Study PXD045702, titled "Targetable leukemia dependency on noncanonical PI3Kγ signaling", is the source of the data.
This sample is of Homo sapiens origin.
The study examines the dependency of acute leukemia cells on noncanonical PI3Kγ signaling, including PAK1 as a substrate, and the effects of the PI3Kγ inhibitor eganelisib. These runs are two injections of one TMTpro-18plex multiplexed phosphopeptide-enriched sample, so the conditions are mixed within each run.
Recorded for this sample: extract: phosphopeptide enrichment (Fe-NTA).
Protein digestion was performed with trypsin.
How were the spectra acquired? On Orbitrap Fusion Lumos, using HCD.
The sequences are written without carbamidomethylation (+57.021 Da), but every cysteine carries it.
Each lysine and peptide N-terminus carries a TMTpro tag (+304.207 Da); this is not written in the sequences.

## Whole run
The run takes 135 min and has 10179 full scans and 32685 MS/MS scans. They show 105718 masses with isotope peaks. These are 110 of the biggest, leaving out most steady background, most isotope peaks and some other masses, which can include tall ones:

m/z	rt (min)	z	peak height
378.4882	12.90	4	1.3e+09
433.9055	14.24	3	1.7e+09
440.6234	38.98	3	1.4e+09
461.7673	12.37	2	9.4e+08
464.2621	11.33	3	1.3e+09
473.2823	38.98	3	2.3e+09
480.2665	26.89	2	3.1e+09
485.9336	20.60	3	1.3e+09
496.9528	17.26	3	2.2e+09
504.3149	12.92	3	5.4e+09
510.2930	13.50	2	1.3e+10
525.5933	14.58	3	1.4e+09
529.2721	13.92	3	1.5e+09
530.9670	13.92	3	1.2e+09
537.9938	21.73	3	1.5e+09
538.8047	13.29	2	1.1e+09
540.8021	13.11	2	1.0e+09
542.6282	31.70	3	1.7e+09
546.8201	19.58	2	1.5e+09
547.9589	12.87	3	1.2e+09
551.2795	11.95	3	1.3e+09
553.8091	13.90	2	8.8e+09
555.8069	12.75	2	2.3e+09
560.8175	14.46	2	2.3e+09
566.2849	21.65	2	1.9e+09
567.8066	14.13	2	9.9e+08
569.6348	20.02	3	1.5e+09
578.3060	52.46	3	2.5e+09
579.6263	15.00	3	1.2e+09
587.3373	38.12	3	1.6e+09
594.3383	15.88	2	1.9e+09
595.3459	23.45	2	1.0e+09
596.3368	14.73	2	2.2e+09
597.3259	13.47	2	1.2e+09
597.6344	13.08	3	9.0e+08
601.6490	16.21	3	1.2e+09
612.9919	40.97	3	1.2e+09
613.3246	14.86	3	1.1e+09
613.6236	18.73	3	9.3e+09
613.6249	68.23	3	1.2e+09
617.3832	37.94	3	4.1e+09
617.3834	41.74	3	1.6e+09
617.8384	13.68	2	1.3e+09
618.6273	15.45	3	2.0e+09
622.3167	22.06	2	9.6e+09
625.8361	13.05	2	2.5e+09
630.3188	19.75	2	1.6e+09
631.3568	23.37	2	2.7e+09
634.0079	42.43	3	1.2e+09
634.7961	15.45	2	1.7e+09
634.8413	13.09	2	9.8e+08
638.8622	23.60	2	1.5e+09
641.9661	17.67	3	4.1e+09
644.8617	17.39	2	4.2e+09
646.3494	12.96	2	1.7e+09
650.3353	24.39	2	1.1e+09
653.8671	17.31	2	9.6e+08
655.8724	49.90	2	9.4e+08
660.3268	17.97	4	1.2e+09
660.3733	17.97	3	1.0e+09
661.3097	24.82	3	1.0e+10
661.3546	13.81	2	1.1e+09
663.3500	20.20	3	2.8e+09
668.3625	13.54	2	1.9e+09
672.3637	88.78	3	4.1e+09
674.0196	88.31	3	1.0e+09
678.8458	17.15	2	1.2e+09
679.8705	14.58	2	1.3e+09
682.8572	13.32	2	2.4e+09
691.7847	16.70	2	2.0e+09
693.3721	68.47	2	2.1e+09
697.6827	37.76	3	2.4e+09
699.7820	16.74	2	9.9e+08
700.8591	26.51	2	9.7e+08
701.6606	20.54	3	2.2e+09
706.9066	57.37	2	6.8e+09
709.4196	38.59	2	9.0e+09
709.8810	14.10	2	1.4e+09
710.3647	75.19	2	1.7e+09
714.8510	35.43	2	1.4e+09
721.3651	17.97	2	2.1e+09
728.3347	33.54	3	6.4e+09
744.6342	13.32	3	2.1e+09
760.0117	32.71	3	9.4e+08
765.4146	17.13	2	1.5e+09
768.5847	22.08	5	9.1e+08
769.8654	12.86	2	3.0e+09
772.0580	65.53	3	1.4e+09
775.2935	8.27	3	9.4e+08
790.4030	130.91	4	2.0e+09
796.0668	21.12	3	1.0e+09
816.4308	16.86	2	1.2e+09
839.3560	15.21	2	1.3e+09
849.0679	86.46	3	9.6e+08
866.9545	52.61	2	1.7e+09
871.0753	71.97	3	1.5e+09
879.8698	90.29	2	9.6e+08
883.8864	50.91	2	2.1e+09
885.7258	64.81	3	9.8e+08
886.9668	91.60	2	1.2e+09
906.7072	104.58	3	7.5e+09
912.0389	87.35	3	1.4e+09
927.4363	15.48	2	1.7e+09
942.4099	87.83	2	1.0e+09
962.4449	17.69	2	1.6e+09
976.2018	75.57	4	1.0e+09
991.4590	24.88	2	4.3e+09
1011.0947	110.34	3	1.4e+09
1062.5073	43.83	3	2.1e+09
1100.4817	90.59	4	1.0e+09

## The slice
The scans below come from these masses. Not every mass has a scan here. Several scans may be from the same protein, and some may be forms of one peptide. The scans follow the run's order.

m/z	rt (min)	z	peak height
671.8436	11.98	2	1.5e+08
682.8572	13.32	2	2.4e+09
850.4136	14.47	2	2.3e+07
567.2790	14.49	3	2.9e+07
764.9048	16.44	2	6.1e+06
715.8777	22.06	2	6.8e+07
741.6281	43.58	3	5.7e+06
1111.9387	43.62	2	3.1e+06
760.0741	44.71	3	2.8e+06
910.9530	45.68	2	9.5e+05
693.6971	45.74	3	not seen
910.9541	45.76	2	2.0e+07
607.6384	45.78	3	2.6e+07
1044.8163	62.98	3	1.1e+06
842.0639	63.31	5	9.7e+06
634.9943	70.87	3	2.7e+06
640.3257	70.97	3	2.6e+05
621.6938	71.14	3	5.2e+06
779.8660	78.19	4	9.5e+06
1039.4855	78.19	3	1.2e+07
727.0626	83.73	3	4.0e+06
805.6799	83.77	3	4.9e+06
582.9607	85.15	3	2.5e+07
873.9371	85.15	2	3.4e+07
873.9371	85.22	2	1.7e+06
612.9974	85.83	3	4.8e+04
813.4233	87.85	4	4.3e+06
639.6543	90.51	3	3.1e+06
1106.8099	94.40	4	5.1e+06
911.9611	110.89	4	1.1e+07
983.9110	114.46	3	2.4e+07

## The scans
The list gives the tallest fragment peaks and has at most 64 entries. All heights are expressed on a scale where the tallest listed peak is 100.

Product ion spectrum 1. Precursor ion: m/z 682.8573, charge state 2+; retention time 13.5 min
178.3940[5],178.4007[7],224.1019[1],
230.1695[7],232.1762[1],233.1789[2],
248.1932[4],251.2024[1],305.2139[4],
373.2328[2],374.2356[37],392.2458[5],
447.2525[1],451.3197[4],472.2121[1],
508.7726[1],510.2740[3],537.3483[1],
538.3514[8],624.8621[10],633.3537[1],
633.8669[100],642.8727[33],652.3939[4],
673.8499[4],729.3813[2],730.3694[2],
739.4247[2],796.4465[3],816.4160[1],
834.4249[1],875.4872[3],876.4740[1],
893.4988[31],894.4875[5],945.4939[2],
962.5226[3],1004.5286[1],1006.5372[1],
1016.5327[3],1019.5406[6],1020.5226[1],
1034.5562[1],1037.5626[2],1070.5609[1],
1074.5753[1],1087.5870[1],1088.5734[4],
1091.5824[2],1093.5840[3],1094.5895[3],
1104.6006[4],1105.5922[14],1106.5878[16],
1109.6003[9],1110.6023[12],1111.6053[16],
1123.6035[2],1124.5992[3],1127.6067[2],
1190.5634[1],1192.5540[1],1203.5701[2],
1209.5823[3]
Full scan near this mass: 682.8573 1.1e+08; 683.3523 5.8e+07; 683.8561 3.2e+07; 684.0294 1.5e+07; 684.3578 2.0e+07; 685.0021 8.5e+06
Marked peaks: 451.3197 [y1 +K] | 538.3514 [y2 +S] | 652.3939 [y3 +N] | 739.4247 [y4 +S] | 796.4465 [y5 +G] | 893.4988 [y6 +P] | 447.2525 [y6^2] | 472.2121 [b1 +S[Phospho]] | 875.4872 [y6-18] | 876.4740 [y6-17] | 729.3813 [b5-98] | 816.4160 [b6-98] | 633.8669 [prec-98^2] | 673.8499 [prec-18^2] | 305.2139 [tag ion]
Candidates, best first:
1. S[Phospho]PGSNSK | 99%
Source protein: General transcription factor II-I (GTF2I, P78347)

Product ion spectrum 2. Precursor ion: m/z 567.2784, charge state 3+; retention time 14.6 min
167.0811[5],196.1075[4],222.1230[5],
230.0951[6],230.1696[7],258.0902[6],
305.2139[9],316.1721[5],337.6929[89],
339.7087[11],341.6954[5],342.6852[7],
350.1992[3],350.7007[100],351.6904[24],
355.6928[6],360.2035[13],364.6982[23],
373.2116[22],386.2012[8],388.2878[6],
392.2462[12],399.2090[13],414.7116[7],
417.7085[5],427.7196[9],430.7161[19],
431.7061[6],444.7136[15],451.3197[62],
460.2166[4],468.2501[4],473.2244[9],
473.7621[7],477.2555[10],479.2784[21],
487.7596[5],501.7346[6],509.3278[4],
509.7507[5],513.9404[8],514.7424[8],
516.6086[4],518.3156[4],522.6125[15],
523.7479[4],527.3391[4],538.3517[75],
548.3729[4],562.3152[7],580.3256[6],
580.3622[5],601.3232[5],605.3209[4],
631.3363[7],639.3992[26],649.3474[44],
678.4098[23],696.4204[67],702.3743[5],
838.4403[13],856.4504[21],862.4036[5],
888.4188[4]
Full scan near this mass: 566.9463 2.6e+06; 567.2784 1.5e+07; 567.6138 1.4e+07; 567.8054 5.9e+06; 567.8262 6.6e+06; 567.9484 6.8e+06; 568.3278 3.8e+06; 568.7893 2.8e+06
Marked peaks: 451.3197 [y1 +K] | 538.3517 [y2 +S] | 639.3992 [y3 +T] | 696.4204 [y4 +G] | 856.4504 [y5 +C] | 477.2555 [y6^2 +P] | 392.2462 [b1 +S] | 479.2784 [b2 +S] | 580.3256 [b3 +T] | 678.4098 [y4-18] | 339.7087 [y4-18^2] | 838.4403 [y5-18] | 468.2501 [y6-18^2] | 562.3152 [b3-18] | 649.3474 [b4-98] | 230.0951 [PC-28 internal] | 258.0902 [PC internal] | 305.2139 [tag ion]
Candidates, best first:
1. SSTS[Phospho]PCGTSK | 98%
Source protein: Nuclear receptor corepressor 1 (NCOR1, O75376)

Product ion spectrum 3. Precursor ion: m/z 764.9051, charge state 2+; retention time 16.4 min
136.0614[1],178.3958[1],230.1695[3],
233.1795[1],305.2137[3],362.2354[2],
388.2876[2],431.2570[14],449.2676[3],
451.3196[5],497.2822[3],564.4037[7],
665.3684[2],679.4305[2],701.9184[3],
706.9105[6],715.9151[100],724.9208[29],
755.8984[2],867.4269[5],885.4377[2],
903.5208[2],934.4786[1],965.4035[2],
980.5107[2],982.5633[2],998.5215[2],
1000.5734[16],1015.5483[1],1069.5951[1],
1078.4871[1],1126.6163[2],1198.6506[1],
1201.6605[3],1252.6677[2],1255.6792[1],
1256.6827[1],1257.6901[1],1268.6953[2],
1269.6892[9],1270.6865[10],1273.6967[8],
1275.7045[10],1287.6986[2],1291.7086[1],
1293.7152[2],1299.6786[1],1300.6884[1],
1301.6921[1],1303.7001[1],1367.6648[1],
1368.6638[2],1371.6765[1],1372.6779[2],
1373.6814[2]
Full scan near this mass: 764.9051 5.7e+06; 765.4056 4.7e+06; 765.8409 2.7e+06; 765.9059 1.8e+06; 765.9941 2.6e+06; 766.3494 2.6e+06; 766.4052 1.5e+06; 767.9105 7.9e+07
Marked peaks: 451.3196 [y1 +K] | 564.4037 [y2 +L] | 679.4305 [y3 +D] | 903.5208 [y5 +HS] | 1000.5734 [y6 +P] | 362.2354 [b1 +G] | 965.4035 [b6] | 1078.4871 [b7 +L] | 982.5633 [y6-18] | 1069.5951 [y7-98] | 431.2570 [b2-98] | 665.3684 [b4-98] | 867.4269 [b6-98] | 980.5107 [b7-98] | 715.9151 [prec-98^2] | 755.8984 [prec-18^2] | 305.2137 [tag ion]
Candidates, best first:
1. GS[Phospho]PHSDLK | 99%
Source protein: Nuclear receptor corepressor 1 (NCOR1, O75376)

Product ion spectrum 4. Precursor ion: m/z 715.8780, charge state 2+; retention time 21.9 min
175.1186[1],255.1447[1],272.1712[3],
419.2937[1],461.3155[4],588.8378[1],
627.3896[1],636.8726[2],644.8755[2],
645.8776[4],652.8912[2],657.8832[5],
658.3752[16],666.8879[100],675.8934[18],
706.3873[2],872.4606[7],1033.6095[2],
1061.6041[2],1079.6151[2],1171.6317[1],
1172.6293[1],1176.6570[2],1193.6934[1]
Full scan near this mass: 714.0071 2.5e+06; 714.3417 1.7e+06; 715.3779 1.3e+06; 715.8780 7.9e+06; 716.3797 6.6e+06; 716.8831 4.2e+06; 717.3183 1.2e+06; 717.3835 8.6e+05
Marked peaks: 175.1186 [y1 +R] | 272.1712 [y2 +P] | 706.3873 [y6] | 461.3155 [b1 +R] | 255.1447 [y2-17] | 872.4606 [y8-98] | 627.3896 [b3-98] | 1061.6041 [b7-98] | 666.8879 [prec-98^2]
Candidates, best first:
1. RPS[Phospho]TYGIPR | 98%
Source protein: General transcription factor II-I (GTF2I, P78347)

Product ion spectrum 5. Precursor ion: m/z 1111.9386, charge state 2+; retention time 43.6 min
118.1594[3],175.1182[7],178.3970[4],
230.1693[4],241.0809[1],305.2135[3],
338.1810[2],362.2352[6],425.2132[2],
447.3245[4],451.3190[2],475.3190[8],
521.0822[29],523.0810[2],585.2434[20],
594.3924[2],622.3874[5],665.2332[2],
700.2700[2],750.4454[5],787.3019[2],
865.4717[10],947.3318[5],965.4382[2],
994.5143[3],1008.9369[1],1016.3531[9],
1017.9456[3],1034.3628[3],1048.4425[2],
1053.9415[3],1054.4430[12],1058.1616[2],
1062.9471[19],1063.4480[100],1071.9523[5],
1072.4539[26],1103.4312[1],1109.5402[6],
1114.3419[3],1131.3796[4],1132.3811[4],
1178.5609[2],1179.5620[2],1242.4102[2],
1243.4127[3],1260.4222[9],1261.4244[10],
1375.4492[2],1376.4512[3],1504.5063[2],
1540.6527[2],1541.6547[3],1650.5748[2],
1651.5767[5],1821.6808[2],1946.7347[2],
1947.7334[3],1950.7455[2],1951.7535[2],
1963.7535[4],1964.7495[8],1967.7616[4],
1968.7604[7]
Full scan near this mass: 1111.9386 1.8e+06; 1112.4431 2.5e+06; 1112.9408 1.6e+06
Marked peaks: 175.1182 [y1 +R] | 338.1810 [y2 +Y] | 425.2132 [y3 +S] | 585.2434 [y4 +C] | 700.2700 [y5 +D] | 787.3019 [y6 +S] | 947.3318 [y7 +C] | 362.2352 [b1 +G] | 475.3190 [b2 +L] | 622.3874 [b3 +F] | 750.4454 [b4 +Q] | 865.4717 [b5 +D] | 994.5143 [b6 +E] | 1109.5402 [b7 +D] | 1016.3531 [y8-98] | 1131.3796 [y9-98] | 1260.4222 [y10-98] | 1375.4492 [y11-98] | 1650.5748 [y13-98] | 1178.5609 [b8-98] | 1540.6527 [b11-98] | 447.3245 [a2] | 594.3924 [a3] | 1062.9471 [prec-98^2] | 1103.4312 [prec-17^2] | 305.2135 [tag ion] | 1132.3811 [y9-98 iso1] | 1179.5620 [b8-98 iso1] | 1261.4244 [y10-98 iso1] | 1376.4512 [y11-98 iso1] | 1541.6547 [b11-98 iso1]
Candidates, best first:
1. GLFQDEDS[Phospho]CSDCSYR | 99%
Source protein: SHC SH2 domain-binding protein 1 (SHCBP1, Q8NEM2)

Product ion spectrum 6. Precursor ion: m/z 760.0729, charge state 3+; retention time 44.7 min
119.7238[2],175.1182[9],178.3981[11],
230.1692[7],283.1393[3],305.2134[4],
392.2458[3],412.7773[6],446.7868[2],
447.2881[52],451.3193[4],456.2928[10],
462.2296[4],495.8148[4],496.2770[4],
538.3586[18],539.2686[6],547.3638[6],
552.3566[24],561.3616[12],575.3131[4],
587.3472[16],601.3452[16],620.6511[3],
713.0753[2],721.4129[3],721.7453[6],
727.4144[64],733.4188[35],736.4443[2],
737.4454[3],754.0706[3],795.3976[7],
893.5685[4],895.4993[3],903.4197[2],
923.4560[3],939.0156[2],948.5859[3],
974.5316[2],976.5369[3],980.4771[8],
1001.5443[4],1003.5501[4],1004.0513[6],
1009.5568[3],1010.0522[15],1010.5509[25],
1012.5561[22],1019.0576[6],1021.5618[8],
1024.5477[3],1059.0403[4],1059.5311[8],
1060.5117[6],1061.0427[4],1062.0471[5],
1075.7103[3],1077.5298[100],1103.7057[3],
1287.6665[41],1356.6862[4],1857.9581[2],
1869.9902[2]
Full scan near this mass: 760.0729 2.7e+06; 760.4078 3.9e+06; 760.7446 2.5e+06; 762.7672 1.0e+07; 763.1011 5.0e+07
Marked peaks: 175.1182 [y1 +R] | 462.2296 [y4 +GTE] | 575.3131 [y5 +L] | 795.3976 [y7 +GY] | 923.4560 [y8 +Q] | 980.4771 [y9 +G] | 1077.5298 [y10 +P] | 539.2686 [y10^2] | 1287.6665 [y12 +PI] | 392.2458 [b1 +S] | 412.7773 [b2^2 +K] | 496.2770 [b3^2 +S[Phospho]] | 601.3452 [b5^2 +PI] | 1060.5117 [y10-17] | 1356.6862 [y13-98] | 893.5685 [b3-98] | 447.2881 [b3-98^2] | 495.8148 [b4-98^2] | 1103.7057 [b5-98] | 552.3566 [b5-98^2] | 727.4144 [prec-98^3] | 754.0706 [prec-18^3] | 283.1393 [PGQ internal] | 305.2134 [tag ion]
Candidates, best first:
1. SKS[Phospho]PIPGQGYLGTER | 99%
Source protein: Nuclear receptor corepressor 1 (NCOR1, O75376)

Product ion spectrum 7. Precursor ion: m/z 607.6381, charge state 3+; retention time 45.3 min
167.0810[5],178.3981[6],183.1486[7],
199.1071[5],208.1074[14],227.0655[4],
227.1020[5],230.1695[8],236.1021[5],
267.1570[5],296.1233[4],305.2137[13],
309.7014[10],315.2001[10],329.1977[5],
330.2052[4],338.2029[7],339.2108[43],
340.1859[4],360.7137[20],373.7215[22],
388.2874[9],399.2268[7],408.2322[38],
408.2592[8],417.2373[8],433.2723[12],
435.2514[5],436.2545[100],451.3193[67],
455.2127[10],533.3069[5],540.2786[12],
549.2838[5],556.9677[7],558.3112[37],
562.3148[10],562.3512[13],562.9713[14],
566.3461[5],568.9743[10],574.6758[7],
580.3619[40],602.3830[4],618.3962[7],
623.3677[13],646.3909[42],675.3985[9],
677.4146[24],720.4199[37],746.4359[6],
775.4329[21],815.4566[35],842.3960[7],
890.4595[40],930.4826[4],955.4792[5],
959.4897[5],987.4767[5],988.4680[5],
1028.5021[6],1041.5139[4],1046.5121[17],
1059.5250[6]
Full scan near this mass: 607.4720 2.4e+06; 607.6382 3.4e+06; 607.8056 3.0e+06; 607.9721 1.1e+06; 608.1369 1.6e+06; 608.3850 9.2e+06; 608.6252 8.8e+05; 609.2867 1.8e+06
Marked peaks: 451.3193 [y1 +K] | 580.3619 [y2 +E] | 677.4146 [y3 +P] | 339.2108 [y3^2] | 436.2545 [b1 +M] | 533.3069 [b2 +P] | 646.3909 [b3 +I] | 775.4329 [b4 +E] | 890.4595 [b5 +D] | 562.3512 [y2-18] | 330.2052 [y3-18^2] | 746.4359 [y4-98] | 373.7215 [y4-98^2] | 417.2373 [y5-98^2] | 959.4897 [b6-18] | 1046.5121 [b7-98] | 408.2592 [a1] | 618.3962 [a3] | 199.1071 [PE-28 internal] | 227.1020 [PE internal] | 340.1859 [PIE internal] | 455.2127 [PIED internal] | 305.2137 [tag ion]
Candidates, best first:
1. MPIEDSS[Phospho]PEK | 95%
Source protein: Nuclear receptor corepressor 1 (NCOR1, O75376)

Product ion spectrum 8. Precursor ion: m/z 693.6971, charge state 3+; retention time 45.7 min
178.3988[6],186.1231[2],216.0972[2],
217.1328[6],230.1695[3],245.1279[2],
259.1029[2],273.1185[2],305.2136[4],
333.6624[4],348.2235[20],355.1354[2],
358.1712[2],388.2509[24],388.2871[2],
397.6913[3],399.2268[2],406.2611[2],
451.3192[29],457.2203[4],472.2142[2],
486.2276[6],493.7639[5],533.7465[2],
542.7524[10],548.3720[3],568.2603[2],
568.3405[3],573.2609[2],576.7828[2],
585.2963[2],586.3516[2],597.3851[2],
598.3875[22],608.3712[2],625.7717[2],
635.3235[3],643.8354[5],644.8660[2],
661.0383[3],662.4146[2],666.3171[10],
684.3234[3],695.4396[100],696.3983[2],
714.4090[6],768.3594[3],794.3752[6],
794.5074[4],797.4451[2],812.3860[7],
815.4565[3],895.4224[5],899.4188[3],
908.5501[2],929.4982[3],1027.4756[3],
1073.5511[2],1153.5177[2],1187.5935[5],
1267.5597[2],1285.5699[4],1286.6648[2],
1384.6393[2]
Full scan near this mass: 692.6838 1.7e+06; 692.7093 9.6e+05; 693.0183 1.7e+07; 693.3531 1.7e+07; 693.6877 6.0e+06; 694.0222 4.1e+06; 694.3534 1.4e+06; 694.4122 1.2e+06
Marked peaks: 451.3192 [y1 +K] | 598.3875 [y2 +F] | 695.4396 [y3 +P] | 348.2235 [y3^2] | 794.5074 [y4 +V] | 908.5501 [y5 +N] | 486.2276 [b1 +T[Phospho]] | 684.3234 [b3 +PT] | 812.3860 [b4 +Q] | 1027.4756 [b6 +TN] | 1285.5699 [b9 +GSN] | 1384.6393 [b10 +V] | 586.3516 [b3-98] | 666.3171 [b3-18] | 714.4090 [b4-98] | 794.3752 [b4-18] | 815.4565 [b5-98] | 895.4224 [b5-18] | 929.4982 [b6-98] | 1073.5511 [b8-98] | 1153.5177 [b8-18] | 1187.5935 [b9-98] | 1267.5597 [b9-18] | 1286.6648 [b10-98] | 661.0383 [prec-98^3] | 216.0972 [TN internal] | 217.1328 [PF-28 internal] | 245.1279 [PF internal] | 259.1029 [NGS internal] | 273.1185 [TNG internal] | 358.1712 [GSNV internal] | 305.2136 [tag ion]
Candidates, best first:
1. T[Phospho]PTQTNGSNVPFK | 99%
Source protein: General transcription factor II-I (GTF2I, P78347)

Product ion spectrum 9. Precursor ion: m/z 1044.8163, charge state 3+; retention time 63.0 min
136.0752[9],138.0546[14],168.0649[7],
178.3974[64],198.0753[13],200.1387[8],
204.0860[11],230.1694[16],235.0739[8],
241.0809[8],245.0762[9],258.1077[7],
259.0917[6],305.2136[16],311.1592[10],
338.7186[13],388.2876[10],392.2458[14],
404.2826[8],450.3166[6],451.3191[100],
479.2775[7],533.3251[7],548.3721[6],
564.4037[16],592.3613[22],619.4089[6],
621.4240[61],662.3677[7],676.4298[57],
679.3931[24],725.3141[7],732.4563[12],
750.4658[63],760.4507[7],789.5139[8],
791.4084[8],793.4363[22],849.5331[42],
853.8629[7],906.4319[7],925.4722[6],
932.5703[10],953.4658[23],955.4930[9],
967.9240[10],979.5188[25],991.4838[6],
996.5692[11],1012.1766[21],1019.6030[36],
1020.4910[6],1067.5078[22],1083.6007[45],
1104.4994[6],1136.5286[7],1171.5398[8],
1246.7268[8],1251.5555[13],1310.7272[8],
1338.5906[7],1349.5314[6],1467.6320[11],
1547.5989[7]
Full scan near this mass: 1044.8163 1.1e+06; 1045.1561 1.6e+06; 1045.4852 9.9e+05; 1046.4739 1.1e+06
Marked peaks: 451.3191 [y1 +K] | 564.4037 [y2 +L] | 621.4240 [y3 +G] | 750.4658 [y4 +E] | 849.5331 [y5 +V] | 996.5692 [y6 +M[Oxidation]] | 1083.6007 [y7 +S] | 1310.7272 [y9 +NI] | 392.2458 [b1 +S] | 479.2775 [b2 +S] | 592.3613 [b3 +L] | 679.3931 [b4 +S] | 793.4363 [b5 +N] | 953.4658 [b6 +C] | 1067.5078 [b7 +N] | 1349.5314 [b9 +S[Phospho]D] | 732.4563 [y4-18] | 932.5703 [y6-64] | 1019.6030 [y7-64] | 1246.7268 [y9-64] | 1136.5286 [b8-98] | 1251.5555 [b9-98] | 1338.5906 [b10-98] | 1467.6320 [b11-98] | 1547.5989 [b11-18] | 925.4722 [a6] | 235.0739 [SM[Oxidation] internal] | 258.1077 [EQ internal] | 305.2136 [tag ion]
Candidates, best first:
1. SSLSNCNS[Phospho]DSEQENISM[Oxidation]VEGLK | 95%
Source protein: SHC SH2 domain-binding protein 1 (SHCBP1, Q8NEM2)

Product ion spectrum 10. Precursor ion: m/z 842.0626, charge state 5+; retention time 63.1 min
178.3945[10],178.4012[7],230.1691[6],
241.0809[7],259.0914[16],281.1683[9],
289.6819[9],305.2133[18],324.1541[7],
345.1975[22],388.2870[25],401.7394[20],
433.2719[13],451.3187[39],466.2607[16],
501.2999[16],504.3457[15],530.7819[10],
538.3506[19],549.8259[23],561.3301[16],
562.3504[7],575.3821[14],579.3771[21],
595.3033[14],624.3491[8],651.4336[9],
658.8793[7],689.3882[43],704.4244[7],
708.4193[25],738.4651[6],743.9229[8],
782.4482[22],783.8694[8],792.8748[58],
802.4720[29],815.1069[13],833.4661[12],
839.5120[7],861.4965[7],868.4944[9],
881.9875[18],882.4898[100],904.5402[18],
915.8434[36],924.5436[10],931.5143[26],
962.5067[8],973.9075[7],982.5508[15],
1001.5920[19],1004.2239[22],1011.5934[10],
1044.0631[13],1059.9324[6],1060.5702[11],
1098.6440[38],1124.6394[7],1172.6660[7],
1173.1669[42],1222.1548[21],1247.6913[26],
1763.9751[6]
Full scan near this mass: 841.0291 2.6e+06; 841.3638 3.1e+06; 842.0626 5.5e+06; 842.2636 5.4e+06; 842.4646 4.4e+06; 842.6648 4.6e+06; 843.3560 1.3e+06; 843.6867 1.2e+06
Marked peaks: 451.3187 [y1 +K] | 579.3771 [y2 +Q] | 708.4193 [y3 +E] | 904.5402 [y5 +PV] | 1001.5920 [y6 +P] | 501.2999 [y6^2] | 1098.6440 [y7 +P] | 549.8259 [y7^2] | 1222.1548 [y16^2] | 815.1069 [y16^3] | 433.2719 [b1 +Q] | 561.3301 [b2 +Q] | 689.3882 [b3 +Q] | 802.4720 [b4 +L] | 931.5143 [b5 +E] | 1763.9751 [b10] | 882.4898 [b10^2] | 1044.0631 [b13^2 +PPE] | 915.8434 [b16^3 +PEK] | 562.3504 [y2-17] | 1011.5934 [y13-98^2] | 1124.6394 [y15-98^2] | 1173.1669 [y16-98^2] | 241.0809 [EE-18 internal] | 259.0914 [EE internal] | 324.1541 [PPE internal] | 504.3457 [AK internal] | 575.3821 [AAK internal] | 704.4244 [EAAK internal] | 982.5508 [PPEPEK internal] | 305.2133 [tag ion]
Candidates, best first:
1. QQQLEEEAAKPPEPEKPVS[Phospho]PPPVEQK | 99%
Source protein: Nuclear receptor corepressor 1 (NCOR1, O75376)

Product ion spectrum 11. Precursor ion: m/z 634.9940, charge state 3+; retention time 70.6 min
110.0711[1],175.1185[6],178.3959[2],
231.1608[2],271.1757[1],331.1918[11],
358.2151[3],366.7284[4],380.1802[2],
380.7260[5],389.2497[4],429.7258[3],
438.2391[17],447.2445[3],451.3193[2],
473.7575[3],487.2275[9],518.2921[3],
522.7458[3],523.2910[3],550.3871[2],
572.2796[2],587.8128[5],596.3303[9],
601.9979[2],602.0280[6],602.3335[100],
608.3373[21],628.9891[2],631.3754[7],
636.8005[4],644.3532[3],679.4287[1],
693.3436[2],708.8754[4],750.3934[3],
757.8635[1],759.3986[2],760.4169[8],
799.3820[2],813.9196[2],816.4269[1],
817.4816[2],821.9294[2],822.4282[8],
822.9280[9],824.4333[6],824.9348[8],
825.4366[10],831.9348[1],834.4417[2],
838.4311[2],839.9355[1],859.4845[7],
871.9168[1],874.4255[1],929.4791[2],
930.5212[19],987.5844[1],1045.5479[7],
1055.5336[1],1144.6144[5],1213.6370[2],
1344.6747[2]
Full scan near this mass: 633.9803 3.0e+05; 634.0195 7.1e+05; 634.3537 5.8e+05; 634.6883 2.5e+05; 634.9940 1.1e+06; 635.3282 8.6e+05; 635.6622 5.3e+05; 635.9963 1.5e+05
Marked peaks: 175.1185 [y1 +R] | 389.2497 [y3 +TL] | 518.2921 [y4 +E] | 631.3754 [y5 +I] | 760.4169 [y6 +E] | 859.4845 [y7 +V] | 930.5212 [y8 +A] | 1045.5479 [y9 +D] | 1144.6144 [y10 +V] | 231.1608 [b1^2 +R] | 380.1802 [b3^2 +MS[Phospho]] | 487.2275 [b5^2 +VD] | 522.7458 [b6^2 +A] | 572.2796 [b7^2 +V] | 636.8005 [b8^2 +E] | 693.3436 [b9^2 +I] | 757.8635 [b10^2 +E] | 271.1757 [y2-17] | 1213.6370 [y11-98] | 1344.6747 [y12-98] | 331.1918 [b3-98^2] | 380.7260 [b4-98^2] | 438.2391 [b5-98^2] | 473.7575 [b6-98^2] | 523.2910 [b7-98^2] | 587.8128 [b8-98^2] | 644.3532 [b9-98^2] | 708.8754 [b10-98^2] | 759.3986 [b11-98^2] | 799.3820 [b11-18^2] | 602.3335 [prec-98^3] | 628.9891 [prec-18^3]
Candidates, best first:
1. RMS[Phospho]VDAVEIETLR | 99%
Source protein: General transcription factor II-I (GTF2I, P78347)

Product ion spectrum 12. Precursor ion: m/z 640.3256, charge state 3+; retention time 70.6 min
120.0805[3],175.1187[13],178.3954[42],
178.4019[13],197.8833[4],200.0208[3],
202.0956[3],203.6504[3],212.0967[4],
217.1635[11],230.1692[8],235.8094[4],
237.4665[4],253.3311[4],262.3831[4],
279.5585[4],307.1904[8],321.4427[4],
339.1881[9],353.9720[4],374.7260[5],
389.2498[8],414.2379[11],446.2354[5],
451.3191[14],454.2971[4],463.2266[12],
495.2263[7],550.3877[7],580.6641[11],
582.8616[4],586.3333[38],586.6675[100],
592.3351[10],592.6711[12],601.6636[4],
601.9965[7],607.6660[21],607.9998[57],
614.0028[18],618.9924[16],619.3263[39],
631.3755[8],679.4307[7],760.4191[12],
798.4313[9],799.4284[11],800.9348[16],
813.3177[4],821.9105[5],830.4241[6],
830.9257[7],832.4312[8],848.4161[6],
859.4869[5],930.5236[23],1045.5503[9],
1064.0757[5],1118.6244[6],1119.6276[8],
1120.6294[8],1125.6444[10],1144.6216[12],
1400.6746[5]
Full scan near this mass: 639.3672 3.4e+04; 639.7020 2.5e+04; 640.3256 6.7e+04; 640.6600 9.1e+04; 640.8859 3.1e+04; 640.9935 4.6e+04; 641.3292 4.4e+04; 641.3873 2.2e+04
Compared with scan 11, this peptide measures about 15.99 Da heavier. Shared peaks include scan 11's y1, y3, y5, y6, y7, y8, y9 and y10. Moved by the same mass, divided by the ion's charge: scan 11's b5^2 to 495.2263.
Marked peaks: 175.1187 [y1 +R] | 389.2498 [y3 +TL] | 631.3755 [y5 +IE] | 760.4191 [y6 +E] | 859.4869 [y7 +V] | 930.5236 [y8 +A] | 1045.5503 [y9 +D] | 1144.6216 [y10 +V] | 495.2263 [b5^2] | 307.1904 [y5-18^2] | 339.1881 [b3-98^2] | 446.2354 [b5-98^2] | 607.6660 [prec-98^3] | 618.9924 [prec-64^3]
Candidates, best first:
1. RM[Oxidation]S[Phospho]VDAVEIETLR | 99%
Source protein: General transcription factor II-I (GTF2I, P78347)

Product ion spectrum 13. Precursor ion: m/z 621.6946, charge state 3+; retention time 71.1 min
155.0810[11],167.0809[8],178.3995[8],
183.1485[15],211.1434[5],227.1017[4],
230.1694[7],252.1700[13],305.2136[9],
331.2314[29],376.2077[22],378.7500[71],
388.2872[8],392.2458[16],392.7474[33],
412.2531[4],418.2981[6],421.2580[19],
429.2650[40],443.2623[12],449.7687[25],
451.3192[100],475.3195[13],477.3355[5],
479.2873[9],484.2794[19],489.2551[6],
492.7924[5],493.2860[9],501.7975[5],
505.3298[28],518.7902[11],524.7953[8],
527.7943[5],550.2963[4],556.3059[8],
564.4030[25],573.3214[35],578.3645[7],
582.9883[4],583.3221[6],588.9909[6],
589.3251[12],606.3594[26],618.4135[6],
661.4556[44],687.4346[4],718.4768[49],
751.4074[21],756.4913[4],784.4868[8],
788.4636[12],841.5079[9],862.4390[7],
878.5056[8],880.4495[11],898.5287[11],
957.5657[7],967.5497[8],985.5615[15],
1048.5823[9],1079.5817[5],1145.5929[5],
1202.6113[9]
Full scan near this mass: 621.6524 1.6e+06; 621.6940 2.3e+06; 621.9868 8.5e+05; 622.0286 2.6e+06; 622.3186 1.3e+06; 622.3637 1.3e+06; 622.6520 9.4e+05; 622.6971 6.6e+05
Marked peaks: 451.3192 [y1 +K] | 564.4030 [y2 +I] | 661.4556 [y3 +P] | 331.2314 [y3^2] | 718.4768 [y4 +G] | 878.5056 [y5 +C] | 1079.5817 [y8 +GGS] | 392.2458 [b1 +S] | 505.3298 [b2 +I] | 618.4135 [b3 +L] | 687.4346 [b4 +S[Dehydrated]] | 784.4868 [b5 +P] | 841.5079 [b6 +G] | 898.5287 [b7 +G] | 985.5615 [b8 +S] | 1145.5929 [b9 +C] | 1202.6113 [b10 +G] | 967.5497 [b8-18] | 477.3355 [a2] | 756.4913 [a5] | 957.5657 [a8] | 305.2136 [tag ion]
Candidates, best first:
1. SILS[Dehydrated]PGGSCGPIK | 90%
Source protein: General transcription factor II-I (GTF2I, P78347)

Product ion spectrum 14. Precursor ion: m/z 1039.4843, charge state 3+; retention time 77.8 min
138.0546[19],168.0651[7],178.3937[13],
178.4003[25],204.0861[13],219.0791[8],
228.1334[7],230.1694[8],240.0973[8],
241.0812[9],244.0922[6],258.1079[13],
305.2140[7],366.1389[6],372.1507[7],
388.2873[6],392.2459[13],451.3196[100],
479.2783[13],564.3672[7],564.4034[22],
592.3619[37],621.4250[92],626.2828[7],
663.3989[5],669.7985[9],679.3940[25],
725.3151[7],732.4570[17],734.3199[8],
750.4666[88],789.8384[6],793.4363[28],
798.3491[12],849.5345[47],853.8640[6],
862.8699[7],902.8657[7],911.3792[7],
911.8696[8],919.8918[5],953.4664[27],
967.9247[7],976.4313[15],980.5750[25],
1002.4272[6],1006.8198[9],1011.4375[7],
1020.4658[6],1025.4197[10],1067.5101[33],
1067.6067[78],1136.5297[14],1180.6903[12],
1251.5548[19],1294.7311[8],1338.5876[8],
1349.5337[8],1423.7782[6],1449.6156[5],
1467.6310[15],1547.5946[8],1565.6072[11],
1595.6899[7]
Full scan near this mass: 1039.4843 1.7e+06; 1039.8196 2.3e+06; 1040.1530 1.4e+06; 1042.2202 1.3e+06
Relative to scan 9, the neutral mass is about 16.00 Da lighter. Shared peaks include that scan's b6, b7, b9, y1, y2, y3, y4 and y5. Moved by the same mass: that scan's y6 to 980.5750, y7 to 1067.6067, y9 to 1294.7311.
Marked peaks: 451.3196 [y1 +K] | 564.4034 [y2 +L] | 621.4250 [y3 +G] | 750.4666 [y4 +E] | 849.5345 [y5 +V] | 980.5750 [y6 +M] | 1067.6067 [y7 +S] | 1180.6903 [y8 +I] | 1294.7311 [y9 +N] | 1423.7782 [y10 +E] | 392.2459 [b1 +S] | 479.2783 [b2 +S] | 592.3619 [b3 +L] | 679.3940 [b4 +S] | 793.4363 [b5 +N] | 953.4664 [b6 +C] | 1067.5101 [b7 +N] | 1349.5337 [b9 +S[Phospho]D] | 1565.6072 [b11 +SE] | 732.4570 [y4-18] | 1136.5297 [b8-98] | 1251.5548 [b9-98] | 1338.5876 [b10-98] | 1467.6310 [b11-98] | 1547.5946 [b11-18] | 1595.6899 [b12-98] | 564.3672 [a3] | 1006.8198 [prec-98^3] | 219.0791 [SM internal] | 228.1334 [NI internal] | 240.0973 [EQ-18 internal] | 244.0922 [EN internal] | 258.1079 [EQ internal] | 372.1507 [QEN internal] | 305.2140 [tag ion]
Candidates, best first:
1. SSLSNCNS[Phospho]DSEQENISMVEGLK | 99%
Source protein: SHC SH2 domain-binding protein 1 (SHCBP1, Q8NEM2)

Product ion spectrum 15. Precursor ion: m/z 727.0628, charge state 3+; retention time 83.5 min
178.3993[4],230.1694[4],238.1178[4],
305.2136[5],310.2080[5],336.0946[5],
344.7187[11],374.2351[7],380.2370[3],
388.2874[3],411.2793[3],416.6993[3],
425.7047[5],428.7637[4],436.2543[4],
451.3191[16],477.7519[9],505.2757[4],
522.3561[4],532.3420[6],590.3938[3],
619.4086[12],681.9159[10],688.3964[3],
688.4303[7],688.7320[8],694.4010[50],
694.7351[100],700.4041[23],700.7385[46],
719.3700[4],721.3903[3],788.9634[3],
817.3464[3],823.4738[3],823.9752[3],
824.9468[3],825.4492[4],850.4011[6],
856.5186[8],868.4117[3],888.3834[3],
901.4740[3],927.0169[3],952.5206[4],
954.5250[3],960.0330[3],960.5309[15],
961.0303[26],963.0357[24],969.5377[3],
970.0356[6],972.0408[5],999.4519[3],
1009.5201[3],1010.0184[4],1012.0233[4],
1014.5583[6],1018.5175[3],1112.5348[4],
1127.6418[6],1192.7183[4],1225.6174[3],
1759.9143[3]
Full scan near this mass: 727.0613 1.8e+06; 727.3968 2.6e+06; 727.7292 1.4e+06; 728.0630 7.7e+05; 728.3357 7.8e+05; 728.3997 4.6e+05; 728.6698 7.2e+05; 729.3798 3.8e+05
Marked peaks: 451.3191 [y1 +K] | 411.2793 [y4^2 +TLR] | 532.3420 [y6^2 +IE] | 1192.7183 [y7 +E] | 681.9159 [y9^2 +AV] | 788.9634 [y11^2 +VD] | 436.2543 [b1 +M] | 817.3464 [b4 +S[Phospho]VD] | 888.3834 [b5 +A] | 590.3938 [y2-17] | 823.4738 [y12-98^2] | 505.2757 [b2-98] | 719.3700 [b4-98] | 1018.5175 [b7-98] | 694.4010 [prec-98^3] | 721.3903 [prec-17^3] | 305.2136 [tag ion] | 694.7351 [prec-98^3 iso1] | 823.9752 [y12-98^2 iso1]
Candidates, best first:
1. MS[Phospho]VDAVEIETLRK | 99%
Source protein: General transcription factor II-I (GTF2I, P78347)

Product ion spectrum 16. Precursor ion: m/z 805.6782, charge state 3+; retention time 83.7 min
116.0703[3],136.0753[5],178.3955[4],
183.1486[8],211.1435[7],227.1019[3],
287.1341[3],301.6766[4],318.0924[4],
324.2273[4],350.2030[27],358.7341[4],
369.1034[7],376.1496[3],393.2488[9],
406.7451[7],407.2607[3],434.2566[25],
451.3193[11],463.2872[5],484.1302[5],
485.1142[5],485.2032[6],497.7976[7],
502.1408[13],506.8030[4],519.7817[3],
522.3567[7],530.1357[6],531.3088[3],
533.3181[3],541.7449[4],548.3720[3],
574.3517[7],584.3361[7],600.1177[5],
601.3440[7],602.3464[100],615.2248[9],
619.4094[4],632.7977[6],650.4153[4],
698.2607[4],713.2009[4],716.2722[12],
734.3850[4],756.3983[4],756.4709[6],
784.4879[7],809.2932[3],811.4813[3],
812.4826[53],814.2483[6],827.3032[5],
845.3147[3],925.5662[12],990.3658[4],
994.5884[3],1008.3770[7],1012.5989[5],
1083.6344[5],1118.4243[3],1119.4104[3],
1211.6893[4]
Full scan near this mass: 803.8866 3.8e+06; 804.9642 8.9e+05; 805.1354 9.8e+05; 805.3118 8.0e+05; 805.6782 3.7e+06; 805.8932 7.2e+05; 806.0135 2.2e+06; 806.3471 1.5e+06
Marked peaks: 434.2566 [b1 +E] | 531.3088 [b2 +P] | 602.3464 [b3 +A] | 812.4826 [b5 +PL] | 925.5662 [b6 +L] | 1012.5989 [b7 +S] | 1083.6344 [b8 +A] | 1211.6893 [b9 +Q] | 318.0924 [y3-98] | 600.1177 [y5-98] | 713.2009 [y6-98] | 814.2483 [y7-98] | 584.3361 [b3-18] | 994.5884 [b7-18] | 574.3517 [a3] | 784.4879 [a5] | 183.1486 [PL-28 internal] | 211.1435 [PL internal] | 287.1341 [SAQ internal] | 324.2273 [PLL internal] | 136.0753 [immonium Y]
Candidates, best first:
1. EPAPLLSAQYETLS[Phospho]DS[Phospho]DD | 95%
Source protein: Nuclear receptor corepressor 1 (NCOR1, O75376)

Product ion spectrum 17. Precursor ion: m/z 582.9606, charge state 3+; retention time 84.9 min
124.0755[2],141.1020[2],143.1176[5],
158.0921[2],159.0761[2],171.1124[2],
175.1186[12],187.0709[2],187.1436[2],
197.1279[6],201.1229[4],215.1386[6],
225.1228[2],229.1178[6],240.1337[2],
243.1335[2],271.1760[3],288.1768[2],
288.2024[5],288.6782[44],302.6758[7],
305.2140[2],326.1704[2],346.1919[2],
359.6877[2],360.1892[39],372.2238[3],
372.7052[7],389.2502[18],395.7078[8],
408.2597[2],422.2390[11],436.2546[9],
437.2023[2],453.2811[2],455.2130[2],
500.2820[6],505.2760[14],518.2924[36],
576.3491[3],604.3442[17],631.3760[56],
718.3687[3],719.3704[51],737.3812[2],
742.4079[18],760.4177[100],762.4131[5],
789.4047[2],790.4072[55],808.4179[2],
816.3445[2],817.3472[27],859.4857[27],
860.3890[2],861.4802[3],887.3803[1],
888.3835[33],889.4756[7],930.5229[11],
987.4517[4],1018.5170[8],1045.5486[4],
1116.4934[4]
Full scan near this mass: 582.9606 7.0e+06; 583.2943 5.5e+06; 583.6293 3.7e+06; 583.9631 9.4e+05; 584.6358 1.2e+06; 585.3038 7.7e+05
Compared with scan 11, the neutral mass is about 156.10 Da lighter. The peaks in common include that scan's y1, y3, y4, y5, y6, y7, y8 and y9.
Marked peaks: 175.1186 [y1 +R] | 288.2024 [y2 +L] | 389.2502 [y3 +T] | 518.2924 [y4 +E] | 631.3760 [y5 +I] | 760.4177 [y6 +E] | 859.4857 [y7 +V] | 930.5229 [y8 +A] | 1045.5486 [y9 +D] | 436.2546 [b1 +M] | 817.3472 [b4 +S[Phospho]VD] | 888.3835 [b5 +A] | 987.4517 [b6 +V] | 1116.4934 [b7 +E] | 158.0921 [y1-17] | 271.1760 [y2-17] | 372.2238 [y3-17] | 500.2820 [y4-18] | 742.4079 [y6-18] | 505.2760 [b2-98] | 604.3442 [b3-98] | 719.3704 [b4-98] | 790.4072 [b5-98] | 889.4756 [b6-98] | 1018.5170 [b7-98] | 408.2597 [a1] | 860.3890 [a5] | 143.1176 [AV-28 internal] | 159.0761 [DA-28 internal] | 171.1124 [AV internal] | 187.0709 [DA internal] | 187.1436 [TL-28 internal] | 197.1279 [TL-18 internal] | 201.1229 [VE-28 internal] | 215.1386 [TL internal] | 225.1228 [EI-18 internal] | 229.1178 [VE internal] | 243.1335 [EI internal] | 305.2140 [tag ion]
Candidates, best first:
1. MS[Phospho]VDAVEIETLR | 99%
Source protein: General transcription factor II-I (GTF2I, P78347)

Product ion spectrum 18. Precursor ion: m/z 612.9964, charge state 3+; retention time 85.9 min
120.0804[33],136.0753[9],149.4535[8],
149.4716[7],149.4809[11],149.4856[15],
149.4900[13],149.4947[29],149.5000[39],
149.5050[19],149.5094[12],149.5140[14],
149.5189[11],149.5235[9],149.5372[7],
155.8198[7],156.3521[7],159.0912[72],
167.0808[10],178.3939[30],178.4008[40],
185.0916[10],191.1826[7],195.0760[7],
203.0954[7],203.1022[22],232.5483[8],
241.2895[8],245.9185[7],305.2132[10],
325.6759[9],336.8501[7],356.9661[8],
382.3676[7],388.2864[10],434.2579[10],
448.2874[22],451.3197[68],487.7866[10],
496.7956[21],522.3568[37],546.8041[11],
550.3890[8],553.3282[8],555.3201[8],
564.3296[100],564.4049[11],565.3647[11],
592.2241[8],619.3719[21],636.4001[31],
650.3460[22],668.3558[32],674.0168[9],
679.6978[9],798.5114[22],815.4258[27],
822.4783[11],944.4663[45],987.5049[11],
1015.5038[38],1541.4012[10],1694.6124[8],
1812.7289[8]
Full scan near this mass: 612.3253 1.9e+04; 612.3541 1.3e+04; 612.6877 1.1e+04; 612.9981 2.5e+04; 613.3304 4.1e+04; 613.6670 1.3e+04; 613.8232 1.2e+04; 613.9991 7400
Marked peaks: 451.3197 [y1 +K] | 522.3568 [y2 +A] | 636.4001 [y3 +N] | 822.4783 [y4 +W] | 434.2579 [b1 +E] | 668.3558 [b3 +FS] | 815.4258 [b4 +F] | 944.4663 [b5 +E] | 1015.5038 [b6 +A] | 619.3719 [y3-17] | 650.3460 [b3-18] | 553.3282 [a2] | 987.5049 [a6] | 120.0804 [immonium F] | 159.0912 [immonium W] | 305.2132 [tag ion]
Candidates, best first:
1. EFSFEAWNAK | 99%
Source protein: General transcription factor II-I (GTF2I, P78347)

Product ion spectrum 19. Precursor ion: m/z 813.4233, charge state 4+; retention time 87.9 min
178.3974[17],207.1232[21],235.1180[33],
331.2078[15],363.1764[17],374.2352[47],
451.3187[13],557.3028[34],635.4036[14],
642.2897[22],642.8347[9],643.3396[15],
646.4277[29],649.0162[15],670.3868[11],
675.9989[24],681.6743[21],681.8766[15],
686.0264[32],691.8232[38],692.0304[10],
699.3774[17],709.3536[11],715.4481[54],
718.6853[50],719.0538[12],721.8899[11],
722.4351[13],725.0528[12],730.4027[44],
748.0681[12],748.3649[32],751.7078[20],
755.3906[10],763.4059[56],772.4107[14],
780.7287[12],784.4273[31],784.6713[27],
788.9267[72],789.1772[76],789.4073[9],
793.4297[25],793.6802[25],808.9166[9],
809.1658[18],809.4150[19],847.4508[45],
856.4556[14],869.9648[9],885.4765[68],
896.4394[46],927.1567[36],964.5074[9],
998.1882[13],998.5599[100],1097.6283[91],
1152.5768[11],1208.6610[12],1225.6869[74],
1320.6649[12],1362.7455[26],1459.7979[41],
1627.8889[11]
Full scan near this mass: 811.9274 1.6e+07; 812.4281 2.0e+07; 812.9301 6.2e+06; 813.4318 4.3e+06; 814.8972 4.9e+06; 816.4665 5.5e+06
Marked peaks: 331.2078 [y3 +GVR] | 557.3028 [y5 +PE] | 670.3868 [y6 +L] | 784.4273 [y7 +N] | 885.4765 [y8 +T] | 998.5599 [y9 +I] | 1097.6283 [y10 +V] | 1225.6869 [y11 +Q] | 1362.7455 [y12 +H] | 681.8766 [y12^2] | 1459.7979 [y13 +P] | 730.4027 [y13^2] | 1627.8889 [y15 +PA] | 927.1567 [y24^3] | 642.2897 [b7^2] | 691.8232 [b8^2 +V] | 748.3649 [b9^2 +L] | 896.4394 [b12^2 +QPA] | 675.9989 [b14^3 +PH] | 718.6853 [b15^3 +Q] | 751.7078 [b16^3 +V] | 789.4073 [b17^3 +I] | 1208.6610 [y11-17] | 721.8899 [y13-17^2] | 869.9648 [y16-17^2] | 642.8347 [b8-98^2] | 699.3774 [b9-98^2] | 763.4059 [b10-98^2] | 847.4508 [b12-98^2] | 964.5074 [b14-98^2] | 788.9267 [prec-98^4] | 808.9166 [prec-18^4] | 809.1658 [prec-17^4] | 207.1232 [PH-28 internal] | 235.1180 [PH internal] | 363.1764 [PHQ internal] | 789.1772 [prec-98^4 iso1] | 809.4150 [prec-17^4 iso1]
Candidates, best first:
1. S[Phospho]PNREWEVLQPAPHQVITNLPEGVR | 99%
Source protein: Nuclear receptor corepressor 1 (NCOR1, O75376)

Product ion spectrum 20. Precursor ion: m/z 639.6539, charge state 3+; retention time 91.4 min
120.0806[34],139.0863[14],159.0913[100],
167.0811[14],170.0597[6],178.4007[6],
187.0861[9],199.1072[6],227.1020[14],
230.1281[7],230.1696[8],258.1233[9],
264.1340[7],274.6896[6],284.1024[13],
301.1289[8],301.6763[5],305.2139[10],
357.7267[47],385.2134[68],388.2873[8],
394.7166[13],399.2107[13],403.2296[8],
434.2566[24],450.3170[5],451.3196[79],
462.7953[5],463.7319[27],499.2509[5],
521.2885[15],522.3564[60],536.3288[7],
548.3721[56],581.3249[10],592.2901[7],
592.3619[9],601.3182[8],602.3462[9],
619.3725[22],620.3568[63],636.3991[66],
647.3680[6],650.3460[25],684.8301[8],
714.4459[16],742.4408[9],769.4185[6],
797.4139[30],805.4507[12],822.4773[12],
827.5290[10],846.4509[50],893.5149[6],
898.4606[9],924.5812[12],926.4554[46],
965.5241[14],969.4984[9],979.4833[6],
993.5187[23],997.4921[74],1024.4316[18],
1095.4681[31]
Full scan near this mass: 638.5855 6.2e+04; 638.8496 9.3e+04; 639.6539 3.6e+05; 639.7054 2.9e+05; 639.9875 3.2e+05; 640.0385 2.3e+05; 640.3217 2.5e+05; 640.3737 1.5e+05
Relative to scan 18, this peptide measures about 79.97 Da heavier. The peaks in common include that scan's b1, y1, y2, y3 and y4. Moved by the same mass: scan 18's b5 to 1024.4316, b6 to 1095.4681.
Marked peaks: 451.3196 [y1 +K] | 522.3564 [y2 +A] | 636.3991 [y3 +N] | 822.4773 [y4 +W] | 893.5149 [y5 +A] | 434.2566 [b1 +E] | 581.3249 [b2 +F] | 1024.4316 [b5 +S[Phospho]FE] | 1095.4681 [b6 +A] | 619.3725 [y3-17] | 805.4507 [y4-17] | 403.2296 [y4-17^2] | 650.3460 [b3-98] | 797.4139 [b4-98] | 926.4554 [b5-98] | 997.4921 [b6-98] | 230.1281 [AW-28 internal] | 258.1233 [AW internal] | 301.1289 [WN internal] | 120.0806 [immonium F] | 159.0913 [immonium W] | 305.2139 [tag ion]
Candidates, best first:
1. EFS[Phospho]FEAWNAK | 99%
Source protein: General transcription factor II-I (GTF2I, P78347)

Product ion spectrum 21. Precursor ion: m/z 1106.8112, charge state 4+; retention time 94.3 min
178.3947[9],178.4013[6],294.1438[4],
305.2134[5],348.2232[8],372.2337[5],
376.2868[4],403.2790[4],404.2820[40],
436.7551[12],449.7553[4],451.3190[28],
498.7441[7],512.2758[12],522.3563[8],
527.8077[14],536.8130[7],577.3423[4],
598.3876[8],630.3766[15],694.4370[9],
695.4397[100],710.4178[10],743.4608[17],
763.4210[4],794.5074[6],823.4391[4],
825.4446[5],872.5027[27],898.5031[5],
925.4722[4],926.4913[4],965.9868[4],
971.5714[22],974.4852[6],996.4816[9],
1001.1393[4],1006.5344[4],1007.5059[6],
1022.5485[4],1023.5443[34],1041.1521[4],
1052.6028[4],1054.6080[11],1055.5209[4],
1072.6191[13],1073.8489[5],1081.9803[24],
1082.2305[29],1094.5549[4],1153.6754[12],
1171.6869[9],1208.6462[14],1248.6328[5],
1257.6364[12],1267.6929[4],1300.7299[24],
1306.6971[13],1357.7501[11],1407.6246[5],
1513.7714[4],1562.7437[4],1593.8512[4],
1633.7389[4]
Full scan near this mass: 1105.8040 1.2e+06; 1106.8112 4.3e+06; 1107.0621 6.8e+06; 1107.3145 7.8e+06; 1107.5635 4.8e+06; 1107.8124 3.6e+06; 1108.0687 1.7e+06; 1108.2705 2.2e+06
Relative to scan 8, the neutral mass is about 2345.15 Da heavier. Recurring here: scan 8's y1, y2, y3, y3^2 and y4.
Marked peaks: 451.3190 [y1 +K] | 598.3876 [y2 +F] | 695.4397 [y3 +P] | 348.2232 [y3^2] | 794.5074 [y4 +V] | 1052.6028 [y7 +GSN] | 1267.6929 [y9 +TN] | 1593.8512 [y12 +PTQ] | 965.9868 [y14^2 +RT[Phospho]] | 1094.5549 [y17^2 +SAV] | 1257.6364 [y20^2 +PQT] | 1562.7437 [y26^2] | 404.2820 [b1 +V] | 630.3766 [b3 +PE] | 743.4608 [b4 +I] | 872.5027 [b5 +E] | 971.5714 [b6 +V] | 1072.6191 [b7 +T] | 1171.6869 [b8 +V] | 1300.7299 [b9 +E] | 1357.7501 [b10 +G] | 1208.6462 [y20-98^2] | 1248.6328 [y20-18^2] | 1513.7714 [y26-98^2] | 1054.6080 [b7-18] | 1153.6754 [b8-18] | 376.2868 [a1] | 305.2134 [tag ion]
Candidates, best first:
1. VPEIEVTVEGPNNNNPQTSAVRT[Phospho]PTQTNGSNVPFK | 75%
2. VPEIEVTVEGPNNNNPQTS[Phospho]AVRTPTQTNGSNVPFK | 15%
Source protein: General transcription factor II-I (GTF2I, P78347)

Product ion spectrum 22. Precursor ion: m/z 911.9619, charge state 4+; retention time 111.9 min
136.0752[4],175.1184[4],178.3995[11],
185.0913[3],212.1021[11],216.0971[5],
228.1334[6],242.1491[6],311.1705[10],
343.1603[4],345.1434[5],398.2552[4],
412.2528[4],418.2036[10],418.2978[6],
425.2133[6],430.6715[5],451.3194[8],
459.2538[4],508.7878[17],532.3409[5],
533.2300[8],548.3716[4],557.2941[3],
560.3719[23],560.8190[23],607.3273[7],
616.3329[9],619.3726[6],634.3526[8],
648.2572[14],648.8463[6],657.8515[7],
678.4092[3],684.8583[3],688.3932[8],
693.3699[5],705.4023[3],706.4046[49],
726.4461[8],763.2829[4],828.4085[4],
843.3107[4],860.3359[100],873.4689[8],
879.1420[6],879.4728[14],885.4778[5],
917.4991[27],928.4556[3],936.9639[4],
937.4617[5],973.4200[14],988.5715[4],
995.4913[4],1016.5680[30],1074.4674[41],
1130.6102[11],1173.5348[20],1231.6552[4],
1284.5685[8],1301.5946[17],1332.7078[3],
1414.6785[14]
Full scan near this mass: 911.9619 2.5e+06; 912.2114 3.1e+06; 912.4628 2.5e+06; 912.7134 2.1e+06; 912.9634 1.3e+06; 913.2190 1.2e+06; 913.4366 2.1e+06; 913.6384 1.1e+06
Marked peaks: 175.1184 [y1 +R] | 418.2036 [y3 +NE] | 533.2300 [y4 +D] | 648.2572 [y5 +D] | 763.2829 [y6 +D] | 860.3359 [y7 +P] | 430.6715 [y7^2] | 973.4200 [y8 +I] | 1074.4674 [y9 +T] | 1173.5348 [y10 +V] | 1301.5946 [y11 +Q] | 1414.6785 [y12 +I] | 418.2978 [b1 +I] | 532.3409 [b2 +N] | 619.3726 [b3 +S] | 706.4046 [b4 +S] | 917.4991 [b6 +PN] | 1016.5680 [b7 +V] | 1130.6102 [b8 +N] | 1231.6552 [b9 +T] | 1332.7078 [b10 +T] | 843.3107 [y7-17] | 1284.5685 [y11-17] | 688.3932 [b4-18] | 678.4092 [a4] | 988.5715 [a7] | 185.0913 [SP internal] | 212.1021 [PN internal] | 216.0971 [NT internal] | 228.1334 [LN internal] | 242.1491 [IQ internal] | 311.1705 [PNV internal] | 343.1603 [DLN internal] | 425.2133 [PNVN internal]
Candidates, best first:
1. INSSPNVNTTASGVEDLNIIQVTIPDDDNER | 99%
Source protein: General transcription factor II-I (GTF2I, P78347)

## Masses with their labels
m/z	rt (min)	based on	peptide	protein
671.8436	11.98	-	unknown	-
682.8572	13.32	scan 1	S[Phospho]PGSNSK	GTF2I
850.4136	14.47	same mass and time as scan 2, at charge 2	SSTS[Phospho]PCGTSK	NCOR1
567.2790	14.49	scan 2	SSTS[Phospho]PCGTSK	NCOR1
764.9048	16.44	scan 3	GS[Phospho]PHSDLK	NCOR1
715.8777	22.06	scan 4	RPS[Phospho]TYGIPR	GTF2I
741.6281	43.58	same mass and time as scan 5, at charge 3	GLFQDEDS[Phospho]CSDCSYR	SHCBP1
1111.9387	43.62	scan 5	GLFQDEDS[Phospho]CSDCSYR	SHCBP1
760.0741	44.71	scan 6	SKS[Phospho]PIPGQGYLGTER	NCOR1
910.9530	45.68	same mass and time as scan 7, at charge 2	MPIEDSS[Phospho]PEK	NCOR1
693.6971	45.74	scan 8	T[Phospho]PTQTNGSNVPFK	GTF2I
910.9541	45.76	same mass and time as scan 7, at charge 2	MPIEDSS[Phospho]PEK	NCOR1
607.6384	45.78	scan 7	MPIEDSS[Phospho]PEK	NCOR1
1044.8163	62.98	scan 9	SSLSNCNS[Phospho]DSEQENISM[Oxidation]VEGLK	SHCBP1
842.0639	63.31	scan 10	QQQLEEEAAKPPEPEKPVS[Phospho]PPPVEQK	NCOR1
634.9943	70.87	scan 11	RMS[Phospho]VDAVEIETLR	GTF2I
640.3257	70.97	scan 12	RM[Oxidation]S[Phospho]VDAVEIETLR	GTF2I
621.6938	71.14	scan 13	SILS[Dehydrated]PGGSCGPIK	GTF2I
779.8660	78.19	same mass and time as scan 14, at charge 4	SSLSNCNS[Phospho]DSEQENISMVEGLK	SHCBP1
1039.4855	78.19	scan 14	SSLSNCNS[Phospho]DSEQENISMVEGLK	SHCBP1
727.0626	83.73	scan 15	MS[Phospho]VDAVEIETLRK	GTF2I
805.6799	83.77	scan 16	EPAPLLSAQYETLS[Phospho]DS[Phospho]DD	NCOR1
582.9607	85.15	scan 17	MS[Phospho]VDAVEIETLR	GTF2I
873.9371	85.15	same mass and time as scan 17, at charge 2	MS[Phospho]VDAVEIETLR	GTF2I
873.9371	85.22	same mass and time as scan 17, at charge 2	MS[Phospho]VDAVEIETLR	GTF2I
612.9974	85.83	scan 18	EFSFEAWNAK	GTF2I
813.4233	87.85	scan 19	S[Phospho]PNREWEVLQPAPHQVITNLPEGVR	NCOR1
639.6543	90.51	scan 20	EFS[Phospho]FEAWNAK	GTF2I
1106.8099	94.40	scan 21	VPEIEVTVEGPNNNNPQTSAVRT[Phospho]PTQTNGSNVPFK (site uncertain)	GTF2I
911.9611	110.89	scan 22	INSSPNVNTTASGVEDLNIIQVTIPDDDNER	GTF2I
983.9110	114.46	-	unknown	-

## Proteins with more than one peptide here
- Scans 1, 4, 8, 11, 12, 13, 15, 17, 18, 20, 21 and 22: 10 peptides of General transcription factor II-I (GTF2I, P78347). These scans cover residues 101-114, 207-219, 410-418, 674-715, 720-729 and 828-858 of its 998 residues.
- Scans 2, 3, 6, 7, 10, 16 and 19: 7 peptides of Nuclear receptor corepressor 1 (NCOR1, O75376). These scans cover residues 206-231, 989-1023, 1190-1199, 1280-1287, 2335-2349 and 2423-2440 of its 2440 residues.
- Scans 5, 9 and 14: 2 peptides of SHC SH2 domain-binding protein 1 (SHCBP1, Q8NEM2). These scans cover residues 35-49 and 266-287 of its 672 residues.